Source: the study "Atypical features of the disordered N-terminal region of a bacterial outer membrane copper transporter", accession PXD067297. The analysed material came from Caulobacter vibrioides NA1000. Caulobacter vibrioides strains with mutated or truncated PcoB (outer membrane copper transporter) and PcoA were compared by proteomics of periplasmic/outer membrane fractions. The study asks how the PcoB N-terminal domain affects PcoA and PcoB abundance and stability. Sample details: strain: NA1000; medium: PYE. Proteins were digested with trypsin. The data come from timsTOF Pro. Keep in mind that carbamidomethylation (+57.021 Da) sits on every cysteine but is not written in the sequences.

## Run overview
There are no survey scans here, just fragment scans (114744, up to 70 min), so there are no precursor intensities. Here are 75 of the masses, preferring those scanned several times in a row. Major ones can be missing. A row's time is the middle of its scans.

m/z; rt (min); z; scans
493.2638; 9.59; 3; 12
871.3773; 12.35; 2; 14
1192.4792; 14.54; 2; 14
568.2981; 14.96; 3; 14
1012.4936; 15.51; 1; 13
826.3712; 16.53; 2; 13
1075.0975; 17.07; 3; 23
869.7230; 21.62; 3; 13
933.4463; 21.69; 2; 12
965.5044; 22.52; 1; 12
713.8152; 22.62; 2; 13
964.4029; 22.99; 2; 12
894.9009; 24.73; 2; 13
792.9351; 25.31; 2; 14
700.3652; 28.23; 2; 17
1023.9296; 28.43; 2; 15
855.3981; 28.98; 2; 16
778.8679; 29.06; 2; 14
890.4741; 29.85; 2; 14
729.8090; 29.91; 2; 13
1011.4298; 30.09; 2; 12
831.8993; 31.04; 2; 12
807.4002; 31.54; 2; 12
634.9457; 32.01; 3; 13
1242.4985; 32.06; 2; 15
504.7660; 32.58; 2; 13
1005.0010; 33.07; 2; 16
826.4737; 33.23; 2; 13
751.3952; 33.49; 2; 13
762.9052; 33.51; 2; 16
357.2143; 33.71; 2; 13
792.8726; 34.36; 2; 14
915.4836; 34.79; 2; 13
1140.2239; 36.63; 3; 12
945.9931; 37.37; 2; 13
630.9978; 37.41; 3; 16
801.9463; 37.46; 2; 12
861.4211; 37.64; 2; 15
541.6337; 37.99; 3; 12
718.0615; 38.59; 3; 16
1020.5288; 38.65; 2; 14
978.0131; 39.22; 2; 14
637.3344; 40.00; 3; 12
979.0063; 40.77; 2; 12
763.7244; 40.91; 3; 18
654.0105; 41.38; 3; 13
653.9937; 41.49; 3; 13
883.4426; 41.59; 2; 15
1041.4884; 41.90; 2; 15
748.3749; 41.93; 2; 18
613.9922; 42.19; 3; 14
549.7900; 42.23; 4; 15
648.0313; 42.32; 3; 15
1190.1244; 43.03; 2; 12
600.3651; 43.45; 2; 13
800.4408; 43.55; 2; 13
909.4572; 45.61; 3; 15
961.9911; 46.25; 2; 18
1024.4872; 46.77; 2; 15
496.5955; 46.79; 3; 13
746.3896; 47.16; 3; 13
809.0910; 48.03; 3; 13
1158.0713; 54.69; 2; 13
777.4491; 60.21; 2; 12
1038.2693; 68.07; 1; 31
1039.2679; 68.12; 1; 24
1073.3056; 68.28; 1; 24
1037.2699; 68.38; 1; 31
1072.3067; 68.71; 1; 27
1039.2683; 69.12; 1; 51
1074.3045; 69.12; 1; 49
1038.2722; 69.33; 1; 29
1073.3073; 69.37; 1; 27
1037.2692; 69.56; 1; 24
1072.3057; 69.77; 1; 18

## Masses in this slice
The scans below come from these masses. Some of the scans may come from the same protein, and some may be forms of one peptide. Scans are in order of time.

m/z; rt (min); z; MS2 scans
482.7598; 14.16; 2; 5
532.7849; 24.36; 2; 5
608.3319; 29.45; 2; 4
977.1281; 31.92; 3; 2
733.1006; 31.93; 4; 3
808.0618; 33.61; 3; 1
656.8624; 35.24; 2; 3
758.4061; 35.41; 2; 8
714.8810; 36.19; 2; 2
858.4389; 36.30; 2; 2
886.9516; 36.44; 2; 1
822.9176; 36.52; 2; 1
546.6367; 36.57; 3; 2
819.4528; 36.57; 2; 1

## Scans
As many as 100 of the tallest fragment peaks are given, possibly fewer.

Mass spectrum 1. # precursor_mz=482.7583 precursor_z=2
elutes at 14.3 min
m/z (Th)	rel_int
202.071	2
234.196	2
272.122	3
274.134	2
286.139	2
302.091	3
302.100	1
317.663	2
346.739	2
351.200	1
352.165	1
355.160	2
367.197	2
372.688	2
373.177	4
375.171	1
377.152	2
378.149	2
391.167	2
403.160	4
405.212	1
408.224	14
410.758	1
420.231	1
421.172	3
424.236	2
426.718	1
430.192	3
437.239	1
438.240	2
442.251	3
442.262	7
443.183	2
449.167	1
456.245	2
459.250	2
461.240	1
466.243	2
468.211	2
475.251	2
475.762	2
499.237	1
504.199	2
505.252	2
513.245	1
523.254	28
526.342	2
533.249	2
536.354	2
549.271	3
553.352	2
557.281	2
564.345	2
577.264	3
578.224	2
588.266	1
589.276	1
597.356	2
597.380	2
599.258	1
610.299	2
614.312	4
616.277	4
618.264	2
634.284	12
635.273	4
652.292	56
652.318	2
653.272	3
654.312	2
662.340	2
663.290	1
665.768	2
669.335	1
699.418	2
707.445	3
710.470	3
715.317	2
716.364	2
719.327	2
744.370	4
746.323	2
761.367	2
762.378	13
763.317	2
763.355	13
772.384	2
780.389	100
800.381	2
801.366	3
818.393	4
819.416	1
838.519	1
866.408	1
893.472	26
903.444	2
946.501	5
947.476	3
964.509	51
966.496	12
Explained peaks: 351.20 -> y_3, 408.22 -> y_4, 523.25 -> y_5, 652.29 -> y_6, 780.39 -> y_7, 893.47 -> y_8, 442.26 -> b_4, 614.31 -> b_6, 818.39 -> b_8, 634.28 -> y_6-H2O, 635.27 -> y_6-NH3, 762.38 -> y_7-H2O, 763.36 -> y_7-NH3, 438.24 -> y_8-H2O++, 744.37 -> b_7-NH3, 372.69 -> b_7-NH3++, 800.38 -> b_8-H2O, 801.37 -> b_8-NH3, 964.51 -> parent, 302.10 -> EN[Deamidated]G internal, 430.19 -> KEN[Deamidated]G internal, 449.17 -> EN[Deamidated]GF internal
First choice: ALKEN[Deamidated]GFGK (99%)
Protein: Ribosomal silencing factor RsfS (rsfS, A0A0H3CCI2)

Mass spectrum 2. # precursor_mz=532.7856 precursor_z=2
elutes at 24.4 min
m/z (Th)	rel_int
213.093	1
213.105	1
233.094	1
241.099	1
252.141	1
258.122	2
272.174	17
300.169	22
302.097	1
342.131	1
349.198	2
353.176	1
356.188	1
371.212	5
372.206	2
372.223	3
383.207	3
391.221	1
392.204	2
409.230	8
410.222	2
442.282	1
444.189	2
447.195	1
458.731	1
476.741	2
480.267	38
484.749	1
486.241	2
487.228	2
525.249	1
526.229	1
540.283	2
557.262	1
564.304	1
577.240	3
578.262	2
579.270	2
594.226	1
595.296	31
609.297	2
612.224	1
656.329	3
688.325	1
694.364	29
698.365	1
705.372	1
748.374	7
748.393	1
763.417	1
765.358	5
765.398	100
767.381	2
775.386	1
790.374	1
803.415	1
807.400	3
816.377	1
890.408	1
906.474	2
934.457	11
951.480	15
Explained peaks: 409.23 -> y_3, 480.27 -> y_4, 595.30 -> y_5, 694.36 -> y_6, 765.40 -> y_7, 383.21 -> y_7++, 951.48 -> y_8, 300.17 -> b_2, 371.21 -> b_3, 391.22 -> y_3-H2O, 392.20 -> y_3-NH3, 578.26 -> y_5-NH3, 748.37 -> y_7-NH3, 934.46 -> y_8-NH3, 272.17 -> a_2, 258.12 -> WA internal
First choice: IWAVDAPHR (99%)
Protein: Ribosomal silencing factor RsfS (rsfS, A0A0H3CCI2)

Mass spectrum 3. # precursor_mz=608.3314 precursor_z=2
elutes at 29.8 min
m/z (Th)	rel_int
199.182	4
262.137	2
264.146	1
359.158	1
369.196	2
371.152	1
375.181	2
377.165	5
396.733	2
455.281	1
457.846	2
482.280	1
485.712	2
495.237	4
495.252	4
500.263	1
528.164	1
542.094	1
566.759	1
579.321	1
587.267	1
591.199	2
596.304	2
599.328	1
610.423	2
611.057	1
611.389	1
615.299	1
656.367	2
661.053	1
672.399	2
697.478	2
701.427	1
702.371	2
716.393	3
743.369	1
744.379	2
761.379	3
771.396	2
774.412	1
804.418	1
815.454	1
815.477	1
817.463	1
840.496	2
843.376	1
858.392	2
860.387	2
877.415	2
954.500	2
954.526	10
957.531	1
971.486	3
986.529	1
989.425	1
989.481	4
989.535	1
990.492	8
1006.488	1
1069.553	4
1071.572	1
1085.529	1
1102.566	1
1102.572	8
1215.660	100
Explained peaks: 262.14 -> y_2, 377.17 -> y_3, 761.38 -> y_6, 989.48 -> y_8, 495.25 -> y_8++, 1102.57 -> y_9, 455.28 -> b_4, 611.39 -> b_5, 954.53 -> b_8, 1069.55 -> b_9, 359.16 -> y_3-H2O, 587.27 -> y_5-H2O, 743.37 -> y_6-H2O, 858.39 -> y_7-H2O, 971.49 -> y_8-H2O, 1085.53 -> y_9-NH3, 199.18 -> a_2, 599.33 -> parent-H2O++, 1215.66 -> parent
First choice: LILDRLDDDK (99%)
Protein: Ribosomal silencing factor RsfS (rsfS, A0A0H3CCI2)

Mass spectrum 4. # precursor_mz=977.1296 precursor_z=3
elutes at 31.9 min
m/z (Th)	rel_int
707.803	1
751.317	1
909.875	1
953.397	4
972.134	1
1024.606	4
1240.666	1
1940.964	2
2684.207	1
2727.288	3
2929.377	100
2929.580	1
Explained peaks: 1024.61 -> y_10, 1240.67 -> y_12, 1940.96 -> y_20, 2727.29 -> y_28, 707.80 -> b_15++, 751.32 -> b_16++, 909.88 -> b_19++, 953.40 -> b_20++, 2684.21 -> b_28, 2929.38 -> parent
First choice: SDPAHSAHEGPAGAESSTESPGLSPVLDVK (90%)
Protein: Ribosomal silencing factor RsfS (rsfS, A0A0H3CCI2)

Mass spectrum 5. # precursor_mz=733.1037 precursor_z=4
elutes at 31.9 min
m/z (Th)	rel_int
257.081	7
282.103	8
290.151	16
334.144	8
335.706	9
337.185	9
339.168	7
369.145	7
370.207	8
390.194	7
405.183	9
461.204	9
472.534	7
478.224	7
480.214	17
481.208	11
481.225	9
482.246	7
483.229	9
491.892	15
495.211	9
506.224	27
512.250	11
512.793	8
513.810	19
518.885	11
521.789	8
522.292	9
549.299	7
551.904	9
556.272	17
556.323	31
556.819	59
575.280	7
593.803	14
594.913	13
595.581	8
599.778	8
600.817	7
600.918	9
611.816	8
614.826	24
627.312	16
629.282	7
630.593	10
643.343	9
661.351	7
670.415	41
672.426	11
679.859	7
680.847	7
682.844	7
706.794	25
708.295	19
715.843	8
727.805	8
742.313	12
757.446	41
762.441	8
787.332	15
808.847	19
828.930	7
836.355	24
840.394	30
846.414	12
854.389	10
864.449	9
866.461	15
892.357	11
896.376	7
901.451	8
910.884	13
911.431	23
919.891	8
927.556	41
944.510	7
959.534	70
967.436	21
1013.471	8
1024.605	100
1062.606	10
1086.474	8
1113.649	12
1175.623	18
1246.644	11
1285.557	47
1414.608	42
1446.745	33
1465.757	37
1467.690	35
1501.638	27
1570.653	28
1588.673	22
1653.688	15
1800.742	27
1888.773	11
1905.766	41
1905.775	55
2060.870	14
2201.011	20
Explained peaks: 670.42 -> y_6, 335.71 -> y_6++, 757.45 -> y_7, 927.56 -> y_9, 1024.61 -> y_10, 556.32 -> y_11++, 495.21 -> b_10++, 1086.47 -> b_11, 1285.56 -> b_14, 1414.61 -> b_15, 1501.64 -> b_16, 1588.67 -> b_17, 1905.78 -> b_20, 282.10 -> b_3-H2O, 742.31 -> b_16-H2O++, 1570.65 -> b_17-H2O, 836.36 -> b_18-H2O++, 1800.74 -> b_19-H2O
First choice: SDPAHSAHEGPAGAESSTESPGLSPVLDVK (90%)
Protein: Ribosomal silencing factor RsfS (rsfS, A0A0H3CCI2)

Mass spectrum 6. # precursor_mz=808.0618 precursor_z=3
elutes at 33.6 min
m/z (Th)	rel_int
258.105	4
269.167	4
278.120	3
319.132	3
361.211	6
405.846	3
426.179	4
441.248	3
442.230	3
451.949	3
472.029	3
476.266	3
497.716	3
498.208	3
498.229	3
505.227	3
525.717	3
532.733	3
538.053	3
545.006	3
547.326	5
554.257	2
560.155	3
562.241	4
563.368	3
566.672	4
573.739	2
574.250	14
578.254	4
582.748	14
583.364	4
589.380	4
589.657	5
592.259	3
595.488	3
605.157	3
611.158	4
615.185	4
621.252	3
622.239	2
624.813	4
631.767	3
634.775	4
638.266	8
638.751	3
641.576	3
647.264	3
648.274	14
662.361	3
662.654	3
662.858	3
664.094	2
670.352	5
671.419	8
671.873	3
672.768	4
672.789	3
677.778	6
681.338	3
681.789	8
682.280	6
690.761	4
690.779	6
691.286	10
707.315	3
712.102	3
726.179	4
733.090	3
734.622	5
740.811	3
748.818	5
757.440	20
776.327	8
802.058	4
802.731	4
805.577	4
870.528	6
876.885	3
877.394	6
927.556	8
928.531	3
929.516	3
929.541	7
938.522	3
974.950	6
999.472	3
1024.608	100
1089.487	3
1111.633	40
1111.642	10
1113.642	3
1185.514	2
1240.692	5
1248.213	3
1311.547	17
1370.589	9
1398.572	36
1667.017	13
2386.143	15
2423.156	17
Relative to scan 4, this peptide measures about 507.20 Da lighter. The peaks in common include scan 4's y_10 and y_12. Shifted by that mass, divided by the ion's charge: that scan's b_16++ to 497.72 (b_11++ here).
Explained peaks: 361.21 -> y_3, 757.44 -> y_7, 870.53 -> y_8, 927.56 -> y_9, 1024.61 -> y_10, 1111.63 -> y_11, 1240.69 -> y_12, 707.32 -> b_8, 497.72 -> b_11++, 1311.55 -> b_14, 1398.57 -> b_15, 876.89 -> b_19++, 974.95 -> b_21++, 547.33 -> y_11-H2O++, 662.36 -> y_13-H2O++, 662.86 -> y_13-NH3++, 278.12 -> b_3-H2O, 582.75 -> b_13-H2O++, 647.26 -> b_14-H2O++, 690.78 -> b_15-H2O++, 1370.59 -> a_15, 802.06 -> parent-H2O+++, 691.29 -> b_15-H2O++ isotope, 877.39 -> b_19++ isotope
First choice: SAHEGPAGAESSTESPGLSPVLDVK (90%)
Protein: Ribosomal silencing factor RsfS (rsfS, A0A0H3CCI2)

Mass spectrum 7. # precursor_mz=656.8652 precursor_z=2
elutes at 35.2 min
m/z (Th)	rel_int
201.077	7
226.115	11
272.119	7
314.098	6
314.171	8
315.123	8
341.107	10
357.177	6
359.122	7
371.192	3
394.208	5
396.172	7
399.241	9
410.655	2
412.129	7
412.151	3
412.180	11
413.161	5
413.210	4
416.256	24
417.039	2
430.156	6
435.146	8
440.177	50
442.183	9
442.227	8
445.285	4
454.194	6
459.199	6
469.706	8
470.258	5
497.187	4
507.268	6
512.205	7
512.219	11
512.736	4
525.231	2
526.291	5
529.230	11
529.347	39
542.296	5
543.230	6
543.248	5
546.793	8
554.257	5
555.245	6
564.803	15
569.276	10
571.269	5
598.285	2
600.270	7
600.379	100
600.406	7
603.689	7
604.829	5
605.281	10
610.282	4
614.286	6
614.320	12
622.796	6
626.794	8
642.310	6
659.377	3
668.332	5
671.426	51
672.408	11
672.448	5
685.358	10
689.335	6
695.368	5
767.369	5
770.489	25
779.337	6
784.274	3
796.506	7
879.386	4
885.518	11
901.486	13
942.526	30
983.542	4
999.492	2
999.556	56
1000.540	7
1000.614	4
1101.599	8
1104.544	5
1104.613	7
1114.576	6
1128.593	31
Explained peaks: 416.26 -> y_3, 529.35 -> y_4, 600.38 -> y_5, 671.43 -> y_6, 770.49 -> y_7, 885.52 -> y_8, 942.53 -> y_9, 999.56 -> y_10, 1128.59 -> y_11, 564.80 -> y_11++, 314.17 -> b_3, 371.19 -> b_4, 543.25 -> b_6, 642.31 -> b_7, 399.24 -> y_3-NH3, 525.23 -> b_6-H2O, 357.18 -> LEGG internal, 359.12 -> EGGD internal
First choice: ALEGGDVAALQIR (99%)
Protein: Thiamine-phosphate synthase (thiE, A0A0H3CD41)

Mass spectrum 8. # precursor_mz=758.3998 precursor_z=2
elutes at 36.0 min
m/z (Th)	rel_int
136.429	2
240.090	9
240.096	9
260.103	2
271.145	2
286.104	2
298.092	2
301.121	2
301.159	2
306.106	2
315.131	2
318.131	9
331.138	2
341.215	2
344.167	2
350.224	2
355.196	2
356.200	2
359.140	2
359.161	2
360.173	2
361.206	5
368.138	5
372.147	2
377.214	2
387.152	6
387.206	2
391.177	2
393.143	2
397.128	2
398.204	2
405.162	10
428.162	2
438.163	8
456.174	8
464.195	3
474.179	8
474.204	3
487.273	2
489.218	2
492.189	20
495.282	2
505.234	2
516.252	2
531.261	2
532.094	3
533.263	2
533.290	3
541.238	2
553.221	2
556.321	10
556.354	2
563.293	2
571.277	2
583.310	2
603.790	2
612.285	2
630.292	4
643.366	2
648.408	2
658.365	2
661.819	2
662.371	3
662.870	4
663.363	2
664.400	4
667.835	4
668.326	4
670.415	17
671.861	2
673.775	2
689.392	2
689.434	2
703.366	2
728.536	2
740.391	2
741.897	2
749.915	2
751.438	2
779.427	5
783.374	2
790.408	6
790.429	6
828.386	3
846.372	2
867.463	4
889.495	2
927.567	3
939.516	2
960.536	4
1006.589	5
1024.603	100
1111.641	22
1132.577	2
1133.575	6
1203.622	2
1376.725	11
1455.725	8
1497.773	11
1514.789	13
Against scan 6, the neutral mass is about 906.38 Da lighter. The peaks in common include that scan's y_3, y_9, y_10 and y_11. Moved by the same mass: that scan's b_14 to 405.16 (b_4 here), b_15 to 492.19 (b_5 here).
Explained peaks: 361.21 -> y_3, 670.42 -> y_6, 927.57 -> y_9, 1024.60 -> y_10, 1111.64 -> y_11, 556.32 -> y_11++, 405.16 -> b_4, 492.19 -> b_5, 846.37 -> b_9, 1006.59 -> y_10-H2O, 662.37 -> y_13-H2O++, 387.15 -> b_4-H2O, 474.18 -> b_5-H2O, 828.39 -> b_9-H2O, 464.20 -> a_5, 318.13 -> STE internal, 355.20 -> SPGL internal, 662.87 -> y_13-H2O++ isotope
First choice: SSTESPGLSPVLDVK (65%)
Protein: Ribosomal silencing factor RsfS (rsfS, A0A0H3CCI2), if the peptide is right

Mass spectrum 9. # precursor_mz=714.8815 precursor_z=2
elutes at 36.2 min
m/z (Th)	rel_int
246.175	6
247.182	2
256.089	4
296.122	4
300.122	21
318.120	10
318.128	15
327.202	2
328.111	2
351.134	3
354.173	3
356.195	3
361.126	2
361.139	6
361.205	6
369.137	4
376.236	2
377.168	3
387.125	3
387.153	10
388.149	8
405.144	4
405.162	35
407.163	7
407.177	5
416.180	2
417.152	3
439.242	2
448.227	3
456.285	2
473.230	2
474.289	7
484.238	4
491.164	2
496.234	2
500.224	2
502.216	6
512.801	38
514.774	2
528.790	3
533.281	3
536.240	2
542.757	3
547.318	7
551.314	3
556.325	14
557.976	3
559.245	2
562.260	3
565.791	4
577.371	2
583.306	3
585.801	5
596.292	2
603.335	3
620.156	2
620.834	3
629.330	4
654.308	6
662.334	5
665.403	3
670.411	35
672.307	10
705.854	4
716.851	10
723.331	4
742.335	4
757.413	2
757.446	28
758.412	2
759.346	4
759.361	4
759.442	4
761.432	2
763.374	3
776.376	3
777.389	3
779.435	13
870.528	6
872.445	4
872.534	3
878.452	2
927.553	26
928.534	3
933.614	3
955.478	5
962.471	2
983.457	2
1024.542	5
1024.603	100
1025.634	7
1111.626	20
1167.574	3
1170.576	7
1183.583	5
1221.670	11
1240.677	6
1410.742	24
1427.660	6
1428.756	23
Relative to scan 6, this peptide measures about 993.42 Da lighter. Shared peaks include that scan's y_3, y_7, y_8, y_9, y_10, y_11 and y_12. Shifted by that mass: scan 6's b_14 to 318.13 (b_3 here), b_15 to 405.16 (b_4 here).
Explained peaks: 361.21 -> y_3, 474.29 -> y_4, 670.41 -> y_6, 757.45 -> y_7, 870.53 -> y_8, 927.55 -> y_9, 1024.60 -> y_10, 512.80 -> y_10++, 1111.63 -> y_11, 556.33 -> y_11++, 1240.68 -> y_12, 620.83 -> y_12++, 318.13 -> b_3, 405.16 -> b_4, 502.22 -> b_5, 559.25 -> b_6, 672.31 -> b_7, 759.35 -> b_8, 955.48 -> b_10, 1183.58 -> b_12, 456.29 -> y_4-H2O, 547.32 -> y_11-H2O++, 300.12 -> b_3-H2O, 387.15 -> b_4-H2O, 654.31 -> b_7-H2O, 377.17 -> a_4, 1428.76 -> parent, 551.31 -> PGLSPV internal
First choice: STESPGLSPVLDVK (99%)
Protein: Ribosomal silencing factor RsfS (rsfS, A0A0H3CCI2)

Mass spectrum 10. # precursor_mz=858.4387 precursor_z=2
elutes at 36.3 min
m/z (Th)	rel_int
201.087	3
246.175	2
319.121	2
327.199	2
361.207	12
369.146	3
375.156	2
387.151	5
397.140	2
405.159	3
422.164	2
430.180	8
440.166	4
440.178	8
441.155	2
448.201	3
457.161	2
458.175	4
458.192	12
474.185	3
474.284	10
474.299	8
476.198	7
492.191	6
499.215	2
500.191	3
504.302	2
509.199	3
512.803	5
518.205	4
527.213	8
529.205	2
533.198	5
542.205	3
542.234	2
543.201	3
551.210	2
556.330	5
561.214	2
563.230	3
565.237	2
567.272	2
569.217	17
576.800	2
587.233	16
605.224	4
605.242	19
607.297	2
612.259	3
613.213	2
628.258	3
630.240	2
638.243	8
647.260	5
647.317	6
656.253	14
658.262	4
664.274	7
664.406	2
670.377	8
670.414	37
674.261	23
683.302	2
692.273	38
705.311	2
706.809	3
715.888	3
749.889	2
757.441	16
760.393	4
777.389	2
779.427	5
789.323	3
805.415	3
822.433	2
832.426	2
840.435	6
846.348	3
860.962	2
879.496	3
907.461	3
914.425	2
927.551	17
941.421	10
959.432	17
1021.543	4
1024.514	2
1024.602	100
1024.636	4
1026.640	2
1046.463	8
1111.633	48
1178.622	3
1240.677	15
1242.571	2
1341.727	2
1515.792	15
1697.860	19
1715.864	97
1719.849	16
Relative to scan 9, this peptide measures about 287.11 Da heavier. Recurring here: scan 9's y_3, y_6, y_7, y_9, y_10, y_10++, y_11 and y_12. Shifted by that mass: that scan's b_3 to 605.24 (b_6 here), b_4 to 692.27 (b_7 here), b_5 to 789.32 (b_8 here), b_6 to 846.35 (b_9 here), b_7 to 959.43 (b_10 here).
Explained peaks: 361.21 -> y_3, 670.41 -> y_6, 757.44 -> y_7, 927.55 -> y_9, 1024.60 -> y_10, 512.80 -> y_10++, 1111.63 -> y_11, 1240.68 -> y_12, 1341.73 -> y_13, 1515.79 -> y_15, 201.09 -> b_2, 476.20 -> b_5, 605.24 -> b_6, 692.27 -> b_7, 789.32 -> b_8, 846.35 -> b_9, 959.43 -> b_10, 1046.46 -> b_11, 749.89 -> y_15-NH3++, 458.19 -> b_5-H2O, 587.23 -> b_6-H2O, 674.26 -> b_7-H2O, 941.42 -> b_10-H2O, 448.20 -> a_5, 664.27 -> a_7, 1715.86 -> parent, 405.16 -> ESST internal
First choice: AESSTESPGLSPVLDVK (99%)
Protein: Ribosomal silencing factor RsfS (rsfS, A0A0H3CCI2)

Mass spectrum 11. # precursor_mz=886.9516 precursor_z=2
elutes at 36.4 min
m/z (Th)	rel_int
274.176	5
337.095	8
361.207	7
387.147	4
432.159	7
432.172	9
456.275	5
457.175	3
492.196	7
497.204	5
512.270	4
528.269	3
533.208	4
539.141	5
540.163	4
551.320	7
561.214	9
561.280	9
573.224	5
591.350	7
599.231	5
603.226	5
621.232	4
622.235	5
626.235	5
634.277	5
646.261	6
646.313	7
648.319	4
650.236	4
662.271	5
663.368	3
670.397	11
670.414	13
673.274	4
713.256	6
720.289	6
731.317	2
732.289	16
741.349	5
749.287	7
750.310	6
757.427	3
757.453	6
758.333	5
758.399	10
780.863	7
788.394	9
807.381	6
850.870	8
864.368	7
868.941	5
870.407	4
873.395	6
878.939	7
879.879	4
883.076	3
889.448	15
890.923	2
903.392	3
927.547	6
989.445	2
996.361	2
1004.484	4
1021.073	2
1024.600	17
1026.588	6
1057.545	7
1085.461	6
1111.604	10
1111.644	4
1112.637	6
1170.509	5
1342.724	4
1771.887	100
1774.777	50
Relative to scan 10, the neutral mass is about 57.03 Da heavier. Shared peaks include scan 10's y_3, y_6, y_7, y_9, y_10 and y_11. Shifted by that mass: that scan's b_6 to 662.27 (b_7 here), b_7 to 749.29 (b_8 here).
Explained peaks: 361.21 -> y_3, 670.41 -> y_6, 757.45 -> y_7, 927.55 -> y_9, 1024.60 -> y_10, 1111.64 -> y_11, 758.40 -> y_15++, 432.17 -> b_5, 662.27 -> b_7, 749.29 -> b_8, 456.28 -> y_4-H2O, 1085.46 -> b_12-H2O
First choice: GAESSTESPGLSPVLDVK (90%)
Protein: Ribosomal silencing factor RsfS (rsfS, A0A0H3CCI2)

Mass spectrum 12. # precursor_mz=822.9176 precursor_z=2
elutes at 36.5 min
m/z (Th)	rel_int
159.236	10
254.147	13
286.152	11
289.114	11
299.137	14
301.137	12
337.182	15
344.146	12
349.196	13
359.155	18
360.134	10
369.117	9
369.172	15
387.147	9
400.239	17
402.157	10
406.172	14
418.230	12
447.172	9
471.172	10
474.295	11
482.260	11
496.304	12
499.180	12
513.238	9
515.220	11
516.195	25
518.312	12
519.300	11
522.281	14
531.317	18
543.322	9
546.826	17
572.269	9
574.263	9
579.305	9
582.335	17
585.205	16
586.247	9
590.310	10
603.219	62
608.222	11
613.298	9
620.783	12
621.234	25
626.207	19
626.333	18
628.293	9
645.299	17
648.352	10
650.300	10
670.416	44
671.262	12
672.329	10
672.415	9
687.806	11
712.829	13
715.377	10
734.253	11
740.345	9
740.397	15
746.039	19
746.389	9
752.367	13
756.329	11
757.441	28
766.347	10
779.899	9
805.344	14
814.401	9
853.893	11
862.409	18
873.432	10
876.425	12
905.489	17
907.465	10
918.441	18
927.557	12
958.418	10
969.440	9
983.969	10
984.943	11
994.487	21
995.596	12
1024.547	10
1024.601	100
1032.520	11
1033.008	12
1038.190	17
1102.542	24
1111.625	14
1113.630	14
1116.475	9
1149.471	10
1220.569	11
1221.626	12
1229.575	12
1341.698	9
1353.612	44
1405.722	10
Compared with scan 10, the neutral mass is about 71.04 Da lighter. The peaks in common include that scan's y_6, y_7, y_9, y_10 and y_11. Moved by the same mass: scan 10's b_7 to 621.23 (b_6 here).
Explained peaks: 474.30 -> y_4, 670.42 -> y_6, 757.44 -> y_7, 927.56 -> y_9, 1024.60 -> y_10, 1111.63 -> y_11, 621.23 -> b_6, 387.15 -> b_4-H2O, 516.20 -> b_5-H2O, 603.22 -> b_6-H2O, 814.40 -> parent-NH3++
First choice: ESSTESPGLSPVLDVK (85%)
Protein: Ribosomal silencing factor RsfS (rsfS, A0A0H3CCI2)

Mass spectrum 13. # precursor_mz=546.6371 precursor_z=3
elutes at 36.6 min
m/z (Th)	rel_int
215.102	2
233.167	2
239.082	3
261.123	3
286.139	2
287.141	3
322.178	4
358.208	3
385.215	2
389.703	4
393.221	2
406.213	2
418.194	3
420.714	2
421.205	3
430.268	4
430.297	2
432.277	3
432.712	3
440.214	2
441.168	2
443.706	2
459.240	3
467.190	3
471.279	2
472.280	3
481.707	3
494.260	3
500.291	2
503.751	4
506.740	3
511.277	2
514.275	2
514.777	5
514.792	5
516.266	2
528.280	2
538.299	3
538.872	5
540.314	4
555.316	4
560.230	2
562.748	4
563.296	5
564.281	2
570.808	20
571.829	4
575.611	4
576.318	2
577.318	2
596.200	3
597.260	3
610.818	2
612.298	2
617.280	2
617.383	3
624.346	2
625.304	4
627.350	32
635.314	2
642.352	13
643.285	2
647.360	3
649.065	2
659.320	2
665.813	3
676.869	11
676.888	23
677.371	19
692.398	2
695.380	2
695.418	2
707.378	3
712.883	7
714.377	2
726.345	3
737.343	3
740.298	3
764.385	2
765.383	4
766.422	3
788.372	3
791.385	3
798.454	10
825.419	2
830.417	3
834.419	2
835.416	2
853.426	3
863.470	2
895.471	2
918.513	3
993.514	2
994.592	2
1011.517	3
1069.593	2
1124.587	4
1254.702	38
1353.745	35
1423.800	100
Explained peaks: 642.35 -> y_6, 798.45 -> y_7, 570.81 -> y_10++, 627.35 -> y_11++, 676.89 -> y_12++, 1423.80 -> y_13, 215.10 -> b_2, 286.14 -> b_3, 528.28 -> y_5-NH3, 624.35 -> y_6-H2O, 895.47 -> y_8-H2O, 538.30 -> b_10-H2O++
First choice: DVAVILNDRPDLAAR (99%)
Protein: Thiamine-phosphate synthase (thiE, A0A0H3CD41)

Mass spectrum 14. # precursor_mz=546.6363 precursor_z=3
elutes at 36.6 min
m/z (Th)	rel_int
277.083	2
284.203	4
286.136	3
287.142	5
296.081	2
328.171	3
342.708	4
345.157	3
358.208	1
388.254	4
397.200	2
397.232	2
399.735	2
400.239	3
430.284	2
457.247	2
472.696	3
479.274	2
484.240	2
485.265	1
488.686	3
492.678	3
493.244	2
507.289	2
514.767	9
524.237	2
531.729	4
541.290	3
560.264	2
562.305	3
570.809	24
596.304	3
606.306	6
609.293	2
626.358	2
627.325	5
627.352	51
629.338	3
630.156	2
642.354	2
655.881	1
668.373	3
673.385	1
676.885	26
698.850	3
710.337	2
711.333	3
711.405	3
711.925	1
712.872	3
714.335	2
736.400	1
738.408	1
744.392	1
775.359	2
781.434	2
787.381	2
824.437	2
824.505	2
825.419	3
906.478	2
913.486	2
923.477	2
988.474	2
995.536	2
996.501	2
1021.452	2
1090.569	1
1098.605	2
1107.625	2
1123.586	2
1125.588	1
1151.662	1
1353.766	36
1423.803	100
The same precursor as scan 13 and at about the same time. The peaks in common include scan 13's b_3, y_6, y_10++, y_11++, y_12++ and y_13.
Explained peaks: 642.35 -> y_6, 399.74 -> y_7++, 913.49 -> y_8, 457.25 -> y_8++, 570.81 -> y_10++, 627.35 -> y_11++, 676.89 -> y_12++, 1423.80 -> y_13, 286.14 -> b_3, 781.43 -> y_7-NH3, 1123.59 -> y_10-NH3, 668.37 -> y_12-NH3++, 596.30 -> b_11-NH3++
First choice: DVAVILNDRPDLAAR (99%)
Protein: Thiamine-phosphate synthase (thiE, A0A0H3CD41)

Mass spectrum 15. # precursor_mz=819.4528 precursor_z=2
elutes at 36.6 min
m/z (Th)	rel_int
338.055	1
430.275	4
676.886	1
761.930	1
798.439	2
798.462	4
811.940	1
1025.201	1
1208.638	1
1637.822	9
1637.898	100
Explained peaks: 430.28 -> y_4, 798.46 -> y_7, 676.89 -> y_12++, 761.93 -> y_14++, 1208.64 -> b_11, 1637.90 -> parent
First choice: DVAVILNDRPDLAAR (90%)
Protein: Thiamine-phosphate synthase (thiE, A0A0H3CD41)

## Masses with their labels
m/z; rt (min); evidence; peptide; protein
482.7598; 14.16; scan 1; ALKEN[Deamidated]GFGK; rsfS
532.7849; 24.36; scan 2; IWAVDAPHR; rsfS
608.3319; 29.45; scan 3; LILDRLDDDK; rsfS
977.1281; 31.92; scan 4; SDPAHSAHEGPAGAESSTESPGLSPVLDVK; rsfS
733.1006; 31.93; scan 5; SDPAHSAHEGPAGAESSTESPGLSPVLDVK; rsfS
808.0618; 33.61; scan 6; SAHEGPAGAESSTESPGLSPVLDVK; rsfS
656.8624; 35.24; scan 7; ALEGGDVAALQIR; thiE
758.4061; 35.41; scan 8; SSTESPGLSPVLDVK (uncertain); rsfS, if the peptide is right
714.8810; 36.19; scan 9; STESPGLSPVLDVK; rsfS
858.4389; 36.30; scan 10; AESSTESPGLSPVLDVK; rsfS
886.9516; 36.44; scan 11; GAESSTESPGLSPVLDVK; rsfS
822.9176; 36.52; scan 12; ESSTESPGLSPVLDVK; rsfS
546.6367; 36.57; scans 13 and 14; DVAVILNDRPDLAAR; thiE
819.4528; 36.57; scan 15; DVAVILNDRPDLAAR; thiE

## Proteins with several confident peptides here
- Scans 1, 2, 3, 4, 5, 6, 9, 10, 11 and 12: 9 peptides of Ribosomal silencing factor RsfS (rsfS, A0A0H3CCI2). These scans cover residues 3-32, 37-46, 86-94 and 131-139 of its 143 residues. Scan 8 may belong here too.
- Scans 7, 13, 14 and 15: 2 peptides of Thiamine-phosphate synthase (thiE, A0A0H3CD41). These scans cover residues 28-40 and 64-78 of its 214 residues.